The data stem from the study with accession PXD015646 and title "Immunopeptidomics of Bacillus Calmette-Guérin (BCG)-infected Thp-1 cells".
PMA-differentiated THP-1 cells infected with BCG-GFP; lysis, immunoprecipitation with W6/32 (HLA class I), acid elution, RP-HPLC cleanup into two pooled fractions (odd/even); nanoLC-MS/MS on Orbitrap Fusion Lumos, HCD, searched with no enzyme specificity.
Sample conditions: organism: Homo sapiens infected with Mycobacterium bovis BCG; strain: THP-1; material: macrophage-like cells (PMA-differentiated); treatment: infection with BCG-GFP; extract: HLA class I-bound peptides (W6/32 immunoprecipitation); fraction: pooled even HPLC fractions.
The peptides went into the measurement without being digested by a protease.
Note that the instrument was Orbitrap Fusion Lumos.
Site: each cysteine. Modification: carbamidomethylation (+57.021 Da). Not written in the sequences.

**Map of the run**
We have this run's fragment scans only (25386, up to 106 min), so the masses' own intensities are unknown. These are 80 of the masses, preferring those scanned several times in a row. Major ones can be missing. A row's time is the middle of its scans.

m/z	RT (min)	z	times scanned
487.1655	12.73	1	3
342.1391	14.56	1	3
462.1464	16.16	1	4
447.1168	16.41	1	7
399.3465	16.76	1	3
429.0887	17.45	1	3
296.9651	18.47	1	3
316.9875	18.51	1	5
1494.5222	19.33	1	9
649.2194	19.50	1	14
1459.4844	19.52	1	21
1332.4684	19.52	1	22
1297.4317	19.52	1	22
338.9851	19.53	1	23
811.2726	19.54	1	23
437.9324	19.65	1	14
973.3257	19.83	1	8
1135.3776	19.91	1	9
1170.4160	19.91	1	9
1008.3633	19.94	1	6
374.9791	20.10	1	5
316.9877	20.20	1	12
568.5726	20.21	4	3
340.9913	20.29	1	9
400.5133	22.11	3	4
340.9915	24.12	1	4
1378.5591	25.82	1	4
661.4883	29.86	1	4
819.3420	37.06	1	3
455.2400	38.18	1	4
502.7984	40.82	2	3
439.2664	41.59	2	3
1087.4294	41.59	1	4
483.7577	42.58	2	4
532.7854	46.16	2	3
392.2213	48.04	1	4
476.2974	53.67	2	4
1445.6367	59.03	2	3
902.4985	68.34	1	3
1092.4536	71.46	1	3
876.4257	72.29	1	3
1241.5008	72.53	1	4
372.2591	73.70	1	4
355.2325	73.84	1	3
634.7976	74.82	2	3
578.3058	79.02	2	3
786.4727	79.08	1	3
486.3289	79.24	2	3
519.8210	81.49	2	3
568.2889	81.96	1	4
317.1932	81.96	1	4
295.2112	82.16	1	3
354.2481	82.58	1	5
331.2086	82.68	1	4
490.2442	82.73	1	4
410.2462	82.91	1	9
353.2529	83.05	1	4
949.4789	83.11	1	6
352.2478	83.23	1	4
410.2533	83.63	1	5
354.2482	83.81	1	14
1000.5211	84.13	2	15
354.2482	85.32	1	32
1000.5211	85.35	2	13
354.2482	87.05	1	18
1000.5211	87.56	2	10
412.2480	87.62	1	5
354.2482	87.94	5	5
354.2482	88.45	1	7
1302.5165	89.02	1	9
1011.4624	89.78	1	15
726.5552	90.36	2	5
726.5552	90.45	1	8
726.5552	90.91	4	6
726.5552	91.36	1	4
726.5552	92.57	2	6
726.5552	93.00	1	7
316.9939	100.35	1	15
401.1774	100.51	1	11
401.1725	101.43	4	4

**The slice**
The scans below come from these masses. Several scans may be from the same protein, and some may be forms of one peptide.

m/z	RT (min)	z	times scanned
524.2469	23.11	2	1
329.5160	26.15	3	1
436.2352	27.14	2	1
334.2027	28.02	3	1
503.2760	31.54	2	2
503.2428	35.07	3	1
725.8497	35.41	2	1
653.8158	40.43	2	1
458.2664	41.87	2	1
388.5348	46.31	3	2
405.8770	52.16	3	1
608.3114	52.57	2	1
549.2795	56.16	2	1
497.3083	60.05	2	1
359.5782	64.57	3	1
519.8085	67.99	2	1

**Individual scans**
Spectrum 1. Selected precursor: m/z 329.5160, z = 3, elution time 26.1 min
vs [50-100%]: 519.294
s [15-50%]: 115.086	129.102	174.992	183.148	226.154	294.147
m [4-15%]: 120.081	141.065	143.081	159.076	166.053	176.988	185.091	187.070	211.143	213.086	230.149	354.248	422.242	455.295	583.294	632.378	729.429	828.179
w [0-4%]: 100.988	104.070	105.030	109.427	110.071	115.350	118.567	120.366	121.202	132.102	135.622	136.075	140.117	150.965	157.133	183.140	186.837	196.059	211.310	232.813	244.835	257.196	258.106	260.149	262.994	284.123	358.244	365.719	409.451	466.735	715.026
Ion assignments: 166.053 = y1; 294.147 = y2; 422.242 = y3; 519.294 = y4; 260.149 = y4^2; 632.378 = y5; 729.429 = y6; 143.081 = b2; 258.106 = b3; 230.149 = y2-CH4SO; 358.244 = y3-CH4SO; 455.295 = y4-CH4SO; 115.086 = a2; 284.123 = internal ADP; 354.248 = internal PKK
Leading candidate: AADPLPKKM[Oxidation]
Confidence in the match: very strong

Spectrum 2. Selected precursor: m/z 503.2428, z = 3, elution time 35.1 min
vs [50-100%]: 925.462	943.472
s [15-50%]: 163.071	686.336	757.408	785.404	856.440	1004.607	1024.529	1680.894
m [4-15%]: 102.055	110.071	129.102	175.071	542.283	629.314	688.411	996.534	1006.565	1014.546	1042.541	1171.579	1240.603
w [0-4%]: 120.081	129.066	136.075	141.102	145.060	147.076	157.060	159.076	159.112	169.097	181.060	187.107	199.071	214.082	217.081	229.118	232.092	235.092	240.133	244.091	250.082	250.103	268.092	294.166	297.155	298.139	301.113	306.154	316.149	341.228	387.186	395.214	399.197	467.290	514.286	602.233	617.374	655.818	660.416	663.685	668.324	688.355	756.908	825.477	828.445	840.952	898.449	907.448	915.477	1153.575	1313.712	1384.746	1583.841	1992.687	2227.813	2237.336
Ion assignments: 163.071 = y2; 250.103 = y3; 294.166 = b2; 395.214 = b3; 542.283 = b4; 629.314 = b5; 686.336 = b6; 785.404 = b7; 856.440 = b8; 943.472 = b9; 1042.541 = b10; 1171.579 = b11; 145.060 = y2-H2O; 232.092 = y3-H2O; 306.154 = b5-H2O^2; 668.324 = b6-H2O; 925.462 = b9-H2O; 1024.529 = b10-H2O; 1153.575 = b11-H2O; 1240.603 = b12-H2O; 514.286 = a4; 757.408 = a7; 828.445 = a8; 915.477 = a9; 1014.546 = a10; 147.076 = internal SS-CO; 157.060 = internal SS-H2O; 159.076 = internal AS; 159.112 = internal SV-CO; 169.097 = internal SV-H2O; 175.071 = internal SS; 187.107 = internal SV; 199.071 = internal ES-H2O; 217.081 = internal ES; 229.118 = internal VE; 298.139 = internal SVE-H2O; 316.149 = internal SVE; 387.186 = internal ASVE; 102.055 = imm E; 110.071 = imm H; 120.081 = imm F
Leading candidate: RHTFSGVASVESSSG
Confidence in the match: very strong

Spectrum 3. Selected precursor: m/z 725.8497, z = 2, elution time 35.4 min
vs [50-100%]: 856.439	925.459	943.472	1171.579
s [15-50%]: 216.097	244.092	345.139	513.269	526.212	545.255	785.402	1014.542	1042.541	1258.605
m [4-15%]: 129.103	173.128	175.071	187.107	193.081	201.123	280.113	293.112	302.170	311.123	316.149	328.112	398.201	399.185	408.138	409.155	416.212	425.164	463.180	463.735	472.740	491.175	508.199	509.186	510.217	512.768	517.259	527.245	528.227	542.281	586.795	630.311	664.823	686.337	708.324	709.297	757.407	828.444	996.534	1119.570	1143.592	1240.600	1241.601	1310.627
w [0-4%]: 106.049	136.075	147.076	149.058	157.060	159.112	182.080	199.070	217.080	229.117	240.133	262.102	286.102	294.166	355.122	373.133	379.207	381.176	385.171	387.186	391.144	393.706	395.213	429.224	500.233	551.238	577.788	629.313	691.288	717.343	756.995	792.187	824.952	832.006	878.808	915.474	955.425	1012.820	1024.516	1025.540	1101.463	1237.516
Compared with scan 2, this peptide measures about 57.02 Da lighter. Shared peaks include scan 2's b4, b5, b6, b7, b8, b9, b10 and b11. Moved by the same mass: scan 2's y2 to 106.049 (y1 here), y3 to 193.081 (y2 here).
Ion assignments: 106.049 = y1; 193.081 = y2; 280.113 = y3; 409.155 = y4; 294.166 = b2; 395.213 = b3; 542.281 = b4; 629.313 = b5; 686.337 = b6; 785.402 = b7; 856.439 = b8; 943.472 = b9; 1042.541 = b10; 1171.579 = b11; 1258.605 = b12; 175.071 = y2-H2O; 262.102 = y3-H2O; 391.144 = y4-H2O; 925.459 = b9-H2O; 512.768 = b10-H2O^2; 1240.600 = b12-H2O; 757.407 = a7; 828.444 = a8; 915.474 = a9; 1014.542 = a10; 1143.592 = a11; 159.112 = internal SV-CO; 187.107 = internal SV; 199.070 = internal ES-H2O; 201.123 = internal VE-CO; 217.080 = internal ES; 229.117 = internal VE; 316.149 = internal SVE; 387.186 = internal ASVE; 1241.601 = b12-H2O isotope
Leading candidate: RHTFSGVASVESSS
Confidence in the match: very strong

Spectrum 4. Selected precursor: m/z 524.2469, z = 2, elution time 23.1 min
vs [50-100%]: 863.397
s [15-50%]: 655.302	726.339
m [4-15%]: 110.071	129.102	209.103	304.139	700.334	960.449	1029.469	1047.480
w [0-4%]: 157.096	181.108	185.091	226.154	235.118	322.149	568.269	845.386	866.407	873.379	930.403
Ion assignments: 568.269 = y4; 655.302 = y5; 726.339 = y6; 863.397 = y7; 960.449 = y8; 185.091 = b2; 322.149 = b3; 866.407 = b8; 845.386 = y7-H2O; 304.139 = b3-H2O; 157.096 = a2; 1047.480 = prec; 181.108 = internal HA-CO; 209.103 = internal HA; 235.118 = internal PH; 110.071 = imm H
Leading candidate: SPHASTREY
Confidence in the match: very strong

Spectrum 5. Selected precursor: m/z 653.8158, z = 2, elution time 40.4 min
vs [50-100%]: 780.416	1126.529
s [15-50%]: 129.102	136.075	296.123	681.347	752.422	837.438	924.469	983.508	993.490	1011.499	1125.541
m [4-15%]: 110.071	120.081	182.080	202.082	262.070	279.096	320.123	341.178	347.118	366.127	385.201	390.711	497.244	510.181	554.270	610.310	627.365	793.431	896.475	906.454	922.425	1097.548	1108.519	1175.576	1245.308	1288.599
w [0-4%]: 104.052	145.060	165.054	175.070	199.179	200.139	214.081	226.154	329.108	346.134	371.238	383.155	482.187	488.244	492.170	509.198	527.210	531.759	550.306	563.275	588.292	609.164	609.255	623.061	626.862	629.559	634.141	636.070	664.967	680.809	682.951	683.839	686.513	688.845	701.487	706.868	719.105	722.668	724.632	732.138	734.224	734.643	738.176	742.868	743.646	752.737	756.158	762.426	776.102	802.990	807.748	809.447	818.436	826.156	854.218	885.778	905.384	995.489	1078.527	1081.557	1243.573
Ion assignments: 182.080 = y1; 296.123 = y2; 383.155 = y3; 527.210 = y5; 922.425 = y9; 1078.527 = y10; 1175.576 = y11; 588.292 = y11^2; 385.201 = b3; 610.310 = b5; 681.347 = b6; 341.178 = b6^2; 780.416 = b7; 390.711 = b7^2; 837.438 = b8; 924.469 = b9; 1011.499 = b10; 1125.541 = b11; 563.275 = b11^2; 279.096 = y2-NH3; 366.127 = y3-NH3; 509.198 = y5-H2O; 510.181 = y5-NH3; 609.255 = y6-NH3; 906.454 = b9-H2O; 993.490 = b10-H2O; 497.244 = b10-H2O^2; 1108.519 = b11-NH3; 554.270 = b11-H2O^2; 752.422 = a7; 809.447 = a8; 896.475 = a9; 983.508 = a10; 1097.548 = a11; 145.060 = internal GS; 175.070 = internal SS; 202.082 = internal SN; 346.134 = internal GSSN; 550.306 = internal PRPQA; 104.052 = imm M; 136.075 = imm Y
Leading candidate: MPRPQAVGSSNY
Confidence in the match: very strong

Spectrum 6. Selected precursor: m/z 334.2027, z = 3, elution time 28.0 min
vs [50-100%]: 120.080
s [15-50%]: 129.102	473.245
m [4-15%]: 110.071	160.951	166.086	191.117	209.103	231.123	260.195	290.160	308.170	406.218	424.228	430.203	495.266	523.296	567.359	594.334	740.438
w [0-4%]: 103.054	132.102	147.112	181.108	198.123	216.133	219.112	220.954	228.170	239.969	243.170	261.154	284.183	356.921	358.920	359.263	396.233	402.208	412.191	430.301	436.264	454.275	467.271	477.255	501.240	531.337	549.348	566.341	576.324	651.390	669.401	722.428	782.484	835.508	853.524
Ion assignments: 132.102 = y1; 260.195 = y2; 359.263 = y3; 430.301 = y4; 567.359 = y5; 284.183 = y5^2; 782.484 = y7; 853.524 = y8; 219.112 = b2; 243.170 = y2-NH3; 835.508 = y8-H2O; 191.117 = a2; 181.108 = internal HA-CO; 198.123 = internal SK-H2O; 209.103 = internal HA; 216.133 = internal SK; 228.170 = internal VK; 308.170 = internal HAV; 424.228 = internal ASKH; 436.264 = internal KHAV; 110.071 = imm H; 120.080 = imm F
Leading candidate: FASKHAVKL
Confidence in the match: very strong

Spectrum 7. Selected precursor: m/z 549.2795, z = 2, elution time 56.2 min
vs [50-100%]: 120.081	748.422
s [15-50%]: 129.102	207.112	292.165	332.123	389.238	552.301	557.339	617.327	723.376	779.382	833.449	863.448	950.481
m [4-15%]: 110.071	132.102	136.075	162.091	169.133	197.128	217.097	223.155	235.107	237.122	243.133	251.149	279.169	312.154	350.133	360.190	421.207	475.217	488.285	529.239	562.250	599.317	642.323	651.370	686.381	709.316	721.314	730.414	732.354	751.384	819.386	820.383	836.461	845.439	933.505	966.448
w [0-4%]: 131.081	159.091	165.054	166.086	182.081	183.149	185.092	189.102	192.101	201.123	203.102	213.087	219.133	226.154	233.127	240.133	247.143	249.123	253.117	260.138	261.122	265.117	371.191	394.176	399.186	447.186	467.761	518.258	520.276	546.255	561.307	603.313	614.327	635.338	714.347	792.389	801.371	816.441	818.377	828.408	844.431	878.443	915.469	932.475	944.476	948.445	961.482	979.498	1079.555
Ion assignments: 132.102 = y1; 389.238 = y3; 552.301 = y4; 651.370 = y5; 748.422 = y6; 863.448 = y7; 950.481 = y8; 235.107 = b2; 350.133 = b3; 447.186 = b4; 546.255 = b5; 709.316 = b6; 966.448 = b8; 243.133 = y2-H2O; 730.414 = y6-H2O; 845.439 = y7-H2O; 932.475 = y8-H2O; 217.097 = b2-H2O; 332.123 = b3-H2O; 820.383 = b7-NH3; 948.445 = b8-H2O; 475.217 = b8-NH3^2; 207.112 = a2; 518.258 = a5; 169.133 = internal PV-CO; 185.092 = internal DP-CO; 197.128 = internal PV; 213.087 = internal DP; 292.165 = internal YK; 312.154 = internal DPV; 360.190 = internal PVY; 399.186 = internal SDPV; 421.207 = internal YKE; 488.285 = internal PVYK; 520.276 = internal VYKE; 617.327 = internal PVYKE; 120.081 = imm F; 136.075 = imm Y
Leading candidate: FSDPVYKEI
Confidence in the match: very strong
Probably co-isolated: HLYDIHVTV [z=2] - 219.133 = y2; 251.149 = b2; 529.239 = b4; 642.323 = b5; 779.382 = b6; 878.443 = b7; 979.498 = b8

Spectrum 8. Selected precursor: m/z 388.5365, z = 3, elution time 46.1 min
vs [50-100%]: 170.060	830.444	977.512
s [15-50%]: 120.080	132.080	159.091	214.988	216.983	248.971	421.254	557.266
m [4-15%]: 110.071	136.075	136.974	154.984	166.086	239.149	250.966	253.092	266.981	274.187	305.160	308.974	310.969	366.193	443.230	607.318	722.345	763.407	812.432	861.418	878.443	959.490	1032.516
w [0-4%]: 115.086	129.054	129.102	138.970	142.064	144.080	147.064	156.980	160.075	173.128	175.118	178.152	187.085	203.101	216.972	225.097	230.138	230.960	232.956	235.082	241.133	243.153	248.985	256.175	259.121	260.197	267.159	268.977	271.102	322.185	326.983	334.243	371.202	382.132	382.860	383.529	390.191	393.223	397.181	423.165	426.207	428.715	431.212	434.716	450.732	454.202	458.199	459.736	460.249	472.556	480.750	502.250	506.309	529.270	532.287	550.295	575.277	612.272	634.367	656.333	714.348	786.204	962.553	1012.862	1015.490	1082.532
Ion assignments: 166.086 = y1; 322.185 = y2; 421.254 = y3; 550.295 = y4; 607.318 = y5; 722.345 = y6; 878.443 = y7; 977.512 = y8; 305.160 = y2-NH3; 532.287 = y4-H2O; 861.418 = y7-NH3; 431.212 = y7-NH3^2; 480.750 = y8-NH3^2; 382.860 = prec-NH3^3; 371.202 = internal VRD; 458.199 = internal RDGE; 120.080 = imm F; 159.091 = imm W
Leading candidate: WVRDGEVRF
Confidence in the match: very strong

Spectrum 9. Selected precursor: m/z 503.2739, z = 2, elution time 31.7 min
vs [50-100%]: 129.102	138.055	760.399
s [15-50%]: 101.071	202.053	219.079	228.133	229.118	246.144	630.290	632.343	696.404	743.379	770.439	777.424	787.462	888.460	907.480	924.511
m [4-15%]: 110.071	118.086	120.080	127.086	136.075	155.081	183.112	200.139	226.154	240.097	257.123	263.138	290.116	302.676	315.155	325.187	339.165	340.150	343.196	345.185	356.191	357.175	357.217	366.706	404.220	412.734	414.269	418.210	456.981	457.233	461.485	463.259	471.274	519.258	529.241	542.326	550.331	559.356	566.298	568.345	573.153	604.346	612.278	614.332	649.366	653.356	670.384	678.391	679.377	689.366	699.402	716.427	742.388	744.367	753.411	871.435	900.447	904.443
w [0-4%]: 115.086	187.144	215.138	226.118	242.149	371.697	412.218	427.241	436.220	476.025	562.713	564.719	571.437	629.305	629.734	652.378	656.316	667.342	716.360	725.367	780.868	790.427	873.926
Ion assignments: 118.086 = y1; 246.144 = y2; 716.427 = y6; 787.462 = y7; 219.079 = b2; 290.116 = b3; 418.210 = b4; 519.258 = b5; 632.343 = b6; 760.399 = b7; 888.460 = b8; 228.133 = y2-H2O; 229.118 = y2-NH3; 356.191 = y3-H2O; 357.175 = y3-NH3; 699.402 = y6-NH3; 770.439 = y7-NH3; 155.081 = b2-CH4SO; 226.118 = b3-CH4SO; 568.345 = b6-CH4SO; 614.332 = b6-H2O; 696.404 = b7-CH4SO; 742.388 = b7-H2O; 743.379 = b7-NH3; 371.697 = b7-H2O^2; 871.435 = b8-NH3; 436.220 = b8-NH3^2; 604.346 = a6; 471.274 = prec-CH4SO^2; 325.187 = internal TLQ-H2O; 343.196 = internal TLQ; 414.269 = internal AKTL; 101.071 = imm Q
Leading candidate: AM[Oxidation]AKTLQQV
Confidence in the match: very strong

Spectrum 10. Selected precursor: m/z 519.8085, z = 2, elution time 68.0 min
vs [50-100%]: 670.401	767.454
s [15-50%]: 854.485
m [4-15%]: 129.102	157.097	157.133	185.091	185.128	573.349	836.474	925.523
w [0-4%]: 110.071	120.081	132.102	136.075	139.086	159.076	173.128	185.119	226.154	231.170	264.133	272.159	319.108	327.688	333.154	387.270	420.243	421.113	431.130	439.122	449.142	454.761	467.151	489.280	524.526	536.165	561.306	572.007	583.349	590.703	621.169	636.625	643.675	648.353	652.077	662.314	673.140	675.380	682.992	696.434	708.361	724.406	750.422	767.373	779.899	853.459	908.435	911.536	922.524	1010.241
Ion assignments: 132.102 = y1; 231.170 = y2; 387.270 = y3; 573.349 = y4; 670.401 = y5; 767.454 = y6; 854.485 = y7; 925.523 = y8; 185.128 = b2; 272.159 = b3; 750.422 = y6-NH3; 836.474 = y7-H2O; 157.133 = a2; 157.097 = internal SP-CO; 159.076 = internal AS; 185.091 = internal SP
Leading candidate: LASPPWRVL
Confidence in the match: very strong

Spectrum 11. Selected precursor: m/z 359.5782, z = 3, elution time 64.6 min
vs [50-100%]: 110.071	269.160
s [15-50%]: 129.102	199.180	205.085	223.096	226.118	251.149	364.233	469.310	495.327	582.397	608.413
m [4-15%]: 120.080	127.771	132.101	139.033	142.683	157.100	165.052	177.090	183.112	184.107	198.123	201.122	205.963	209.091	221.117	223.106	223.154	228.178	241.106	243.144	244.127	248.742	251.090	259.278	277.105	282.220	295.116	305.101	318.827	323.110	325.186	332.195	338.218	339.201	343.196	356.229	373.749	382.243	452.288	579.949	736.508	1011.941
Ion assignments: 132.101 = y1; 269.160 = y2; 382.243 = y3; 495.327 = y4; 608.413 = y5; 736.508 = y6; 469.310 = b4; 582.397 = b5; 251.149 = y2-H2O; 364.233 = y3-H2O; 452.288 = b4-NH3; 199.180 = a2; 356.229 = internal LNK; 110.071 = imm H
Leading candidate: LLNKLLIHL
Confidence in the match: very strong

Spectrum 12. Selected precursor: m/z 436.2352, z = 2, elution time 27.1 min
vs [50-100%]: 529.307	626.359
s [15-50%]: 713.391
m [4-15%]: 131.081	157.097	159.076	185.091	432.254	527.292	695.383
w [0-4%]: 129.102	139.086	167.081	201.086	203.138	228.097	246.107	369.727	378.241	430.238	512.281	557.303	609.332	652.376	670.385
Ion assignments: 432.254 = y4; 529.307 = y5; 626.359 = y6; 713.391 = y7; 159.076 = b2; 246.107 = b3; 512.281 = y5-NH3; 609.332 = y6-NH3; 695.383 = y7-H2O; 228.097 = b3-H2O; 131.081 = a2; 157.097 = internal SP-CO; 167.081 = internal SP-H2O; 185.091 = internal SP
Leading candidate: SASPPSRAV
Confidence in the match: moderate
Other candidates: SASPPLSGR (very weak)

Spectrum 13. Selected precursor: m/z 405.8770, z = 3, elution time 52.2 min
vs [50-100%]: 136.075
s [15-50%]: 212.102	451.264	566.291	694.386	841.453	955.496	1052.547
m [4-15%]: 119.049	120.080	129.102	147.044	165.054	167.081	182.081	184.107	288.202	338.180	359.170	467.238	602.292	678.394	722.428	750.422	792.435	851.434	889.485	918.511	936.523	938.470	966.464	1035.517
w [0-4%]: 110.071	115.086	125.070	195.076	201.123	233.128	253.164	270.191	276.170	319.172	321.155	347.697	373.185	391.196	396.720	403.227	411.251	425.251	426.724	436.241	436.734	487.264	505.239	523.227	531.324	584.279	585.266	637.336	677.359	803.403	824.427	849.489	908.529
Ion assignments: 182.081 = y1; 338.180 = y2; 451.264 = y3; 566.291 = y4; 694.386 = y5; 347.697 = y5^2; 841.453 = y6; 955.496 = y7; 319.172 = y7^3; 1052.547 = y8; 321.155 = y2-NH3; 677.359 = y5-NH3; 824.427 = y6-NH3; 938.470 = y7-NH3; 1035.517 = y8-NH3; 233.128 = a2; 184.107 = internal PN-CO; 212.102 = internal PN; 270.191 = internal IR; 276.170 = internal FK; 359.170 = internal PNF; 391.196 = internal FKD; 487.264 = internal PNFK; 505.239 = internal NFKD; 602.292 = internal PNFKD; 120.080 = imm F; 136.075 = imm Y
Leading candidate: YPNFKDIRY
Confidence in the match: very strong

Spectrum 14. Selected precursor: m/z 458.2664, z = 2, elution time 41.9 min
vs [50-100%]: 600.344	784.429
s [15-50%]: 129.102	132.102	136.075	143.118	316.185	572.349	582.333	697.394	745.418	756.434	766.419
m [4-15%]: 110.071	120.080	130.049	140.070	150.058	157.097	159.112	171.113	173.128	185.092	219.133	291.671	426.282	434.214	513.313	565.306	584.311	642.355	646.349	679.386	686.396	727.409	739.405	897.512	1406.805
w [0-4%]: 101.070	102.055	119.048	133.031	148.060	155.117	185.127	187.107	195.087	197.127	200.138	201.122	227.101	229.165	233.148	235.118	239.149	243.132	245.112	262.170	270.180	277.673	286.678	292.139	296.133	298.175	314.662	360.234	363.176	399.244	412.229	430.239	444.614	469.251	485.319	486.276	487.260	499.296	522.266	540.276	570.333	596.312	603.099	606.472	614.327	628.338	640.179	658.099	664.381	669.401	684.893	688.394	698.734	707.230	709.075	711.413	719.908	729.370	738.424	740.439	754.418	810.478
Ion assignments: 132.102 = y1; 219.133 = y2; 316.185 = y3; 646.349 = y6; 745.418 = y7; 171.113 = b2; 270.180 = b3; 426.282 = b4; 513.313 = b5; 600.344 = b6; 697.394 = b7; 784.429 = b8; 201.122 = y2-H2O; 298.175 = y3-H2O; 628.338 = y6-H2O; 727.409 = y7-H2O; 582.333 = b6-H2O; 291.671 = b6-H2O^2; 679.386 = b7-H2O; 766.419 = b8-H2O; 143.118 = a2; 485.319 = a5; 572.349 = a6; 669.401 = a7; 756.434 = a8; 157.097 = internal SP-CO; 185.092 = internal SP; 430.239 = internal VRSS
Leading candidate: GLVRSSPSL
Confidence in the match: very strong

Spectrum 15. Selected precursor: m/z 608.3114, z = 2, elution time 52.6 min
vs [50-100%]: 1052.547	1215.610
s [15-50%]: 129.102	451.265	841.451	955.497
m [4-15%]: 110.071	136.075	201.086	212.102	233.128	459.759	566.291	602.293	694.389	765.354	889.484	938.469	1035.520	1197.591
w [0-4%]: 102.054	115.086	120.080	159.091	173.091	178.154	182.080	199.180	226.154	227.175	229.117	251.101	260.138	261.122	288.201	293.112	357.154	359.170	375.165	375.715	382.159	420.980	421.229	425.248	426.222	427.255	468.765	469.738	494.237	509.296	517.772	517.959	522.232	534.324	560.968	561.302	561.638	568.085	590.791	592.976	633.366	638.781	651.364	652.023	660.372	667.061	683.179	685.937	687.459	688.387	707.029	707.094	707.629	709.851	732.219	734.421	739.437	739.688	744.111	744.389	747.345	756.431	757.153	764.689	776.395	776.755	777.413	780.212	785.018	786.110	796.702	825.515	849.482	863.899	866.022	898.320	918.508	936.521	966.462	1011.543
Same neutral mass as scan 13, in a different charge state and at about the same time. Shared peaks include scan 13's y1, y3, y4, y5, y6, y7 and y8.
Ion assignments: 182.080 = y1; 451.265 = y3; 566.291 = y4; 694.389 = y5; 841.451 = y6; 421.229 = y6^2; 955.497 = y7; 1052.547 = y8; 261.122 = b2; 375.165 = b3; 522.232 = b4; 765.354 = b6; 517.772 = b8^2; 938.469 = y7-NH3; 469.738 = y7-NH3^2; 1035.520 = y8-NH3; 357.154 = b3-H2O; 747.345 = b6-H2O; 233.128 = a2; 494.237 = a4; 1215.610 = prec; 212.102 = internal PN; 229.117 = internal DI; 359.170 = internal PNF; 602.293 = internal PNFKD; 120.080 = imm F; 136.075 = imm Y
Leading candidate: YPNFKDIRY
Confidence in the match: very strong

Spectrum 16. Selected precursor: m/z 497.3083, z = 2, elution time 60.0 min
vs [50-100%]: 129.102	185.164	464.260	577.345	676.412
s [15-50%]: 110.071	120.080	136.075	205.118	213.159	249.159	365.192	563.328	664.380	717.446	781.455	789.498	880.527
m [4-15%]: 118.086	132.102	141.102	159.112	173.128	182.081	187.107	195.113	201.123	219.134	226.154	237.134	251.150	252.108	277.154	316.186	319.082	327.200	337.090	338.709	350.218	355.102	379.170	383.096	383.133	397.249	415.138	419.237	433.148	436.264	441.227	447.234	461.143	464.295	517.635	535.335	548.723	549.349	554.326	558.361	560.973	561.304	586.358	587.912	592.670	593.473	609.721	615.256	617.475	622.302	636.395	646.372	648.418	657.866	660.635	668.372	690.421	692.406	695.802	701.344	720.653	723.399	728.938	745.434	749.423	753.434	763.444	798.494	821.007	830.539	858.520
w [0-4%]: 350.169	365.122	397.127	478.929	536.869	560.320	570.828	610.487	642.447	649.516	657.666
Ion assignments: 118.086 = y1; 205.118 = y2; 554.326 = y5; 668.372 = y6; 781.455 = y7; 880.527 = y8; 213.159 = b2; 577.345 = b5; 676.412 = b6; 338.709 = b6^2; 789.498 = b7; 187.107 = y2-H2O; 763.444 = y7-H2O; 560.320 = b5-NH3; 858.520 = b8-H2O; 185.164 = a2; 549.349 = a5; 648.418 = a6; 327.200 = internal VIN; 350.218 = internal HVI; 365.192 = internal INH; 464.260 = internal VINH; 110.071 = imm H
Leading candidate: IVINHVISV
Confidence in the match: very strong

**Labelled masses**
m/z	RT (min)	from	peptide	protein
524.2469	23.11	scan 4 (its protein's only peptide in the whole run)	SPHASTREY	FBXO5 (rests on one peptide)
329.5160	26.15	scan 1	AADPLPKKM[Oxidation]	PCNX2
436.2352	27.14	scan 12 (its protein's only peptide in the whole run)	SASPPSRAV (uncertain)	RBM33, if the peptide is right (rests on one peptide)
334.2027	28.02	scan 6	FASKHAVKL	TSHZ3 (or a close relative)
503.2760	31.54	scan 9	AM[Oxidation]AKTLQQV	TSHZ3
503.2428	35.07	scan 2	RHTFSGVASVESSSG	AHSG of Bos taurus, a contaminant
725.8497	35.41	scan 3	RHTFSGVASVESSS	AHSG of Bos taurus, a contaminant
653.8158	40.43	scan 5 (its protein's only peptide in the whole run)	MPRPQAVGSSNY	ABRAXAS2 (rests on one peptide)
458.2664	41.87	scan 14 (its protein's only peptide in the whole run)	GLVRSSPSL	SYS1 (rests on one peptide)
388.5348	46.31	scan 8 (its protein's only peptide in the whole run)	WVRDGEVRF	SDF2 (rests on one peptide)
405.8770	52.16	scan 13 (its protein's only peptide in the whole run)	YPNFKDIRY	OGFRL1 (rests on one peptide)
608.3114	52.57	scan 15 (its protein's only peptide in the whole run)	YPNFKDIRY	OGFRL1 (rests on one peptide)
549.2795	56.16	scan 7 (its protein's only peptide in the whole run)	FSDPVYKEI	ERI1 (rests on one peptide)
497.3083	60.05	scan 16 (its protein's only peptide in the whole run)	IVINHVISV	SMARCD2 (or a close relative) (rests on one peptide)
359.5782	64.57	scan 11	LLNKLLIHL	FRYL
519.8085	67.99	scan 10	LASPPWRVL	THEMIS2

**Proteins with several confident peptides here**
- Scans 2 and 3: 2 peptides of Alpha-2-HS-glycoprotein (AHSG, P12763, Bos taurus), a common contaminant. These scans cover residues 312-326 of its 359 residues.
- Scans 6 and 9: 2 peptides of Teashirt homolog 3 (TSHZ3, Q63HK5, Homo sapiens). These scans cover residues 171-179 and 1050-1058 of its 1081 residues. 1 of the peptides could also come from a close relative.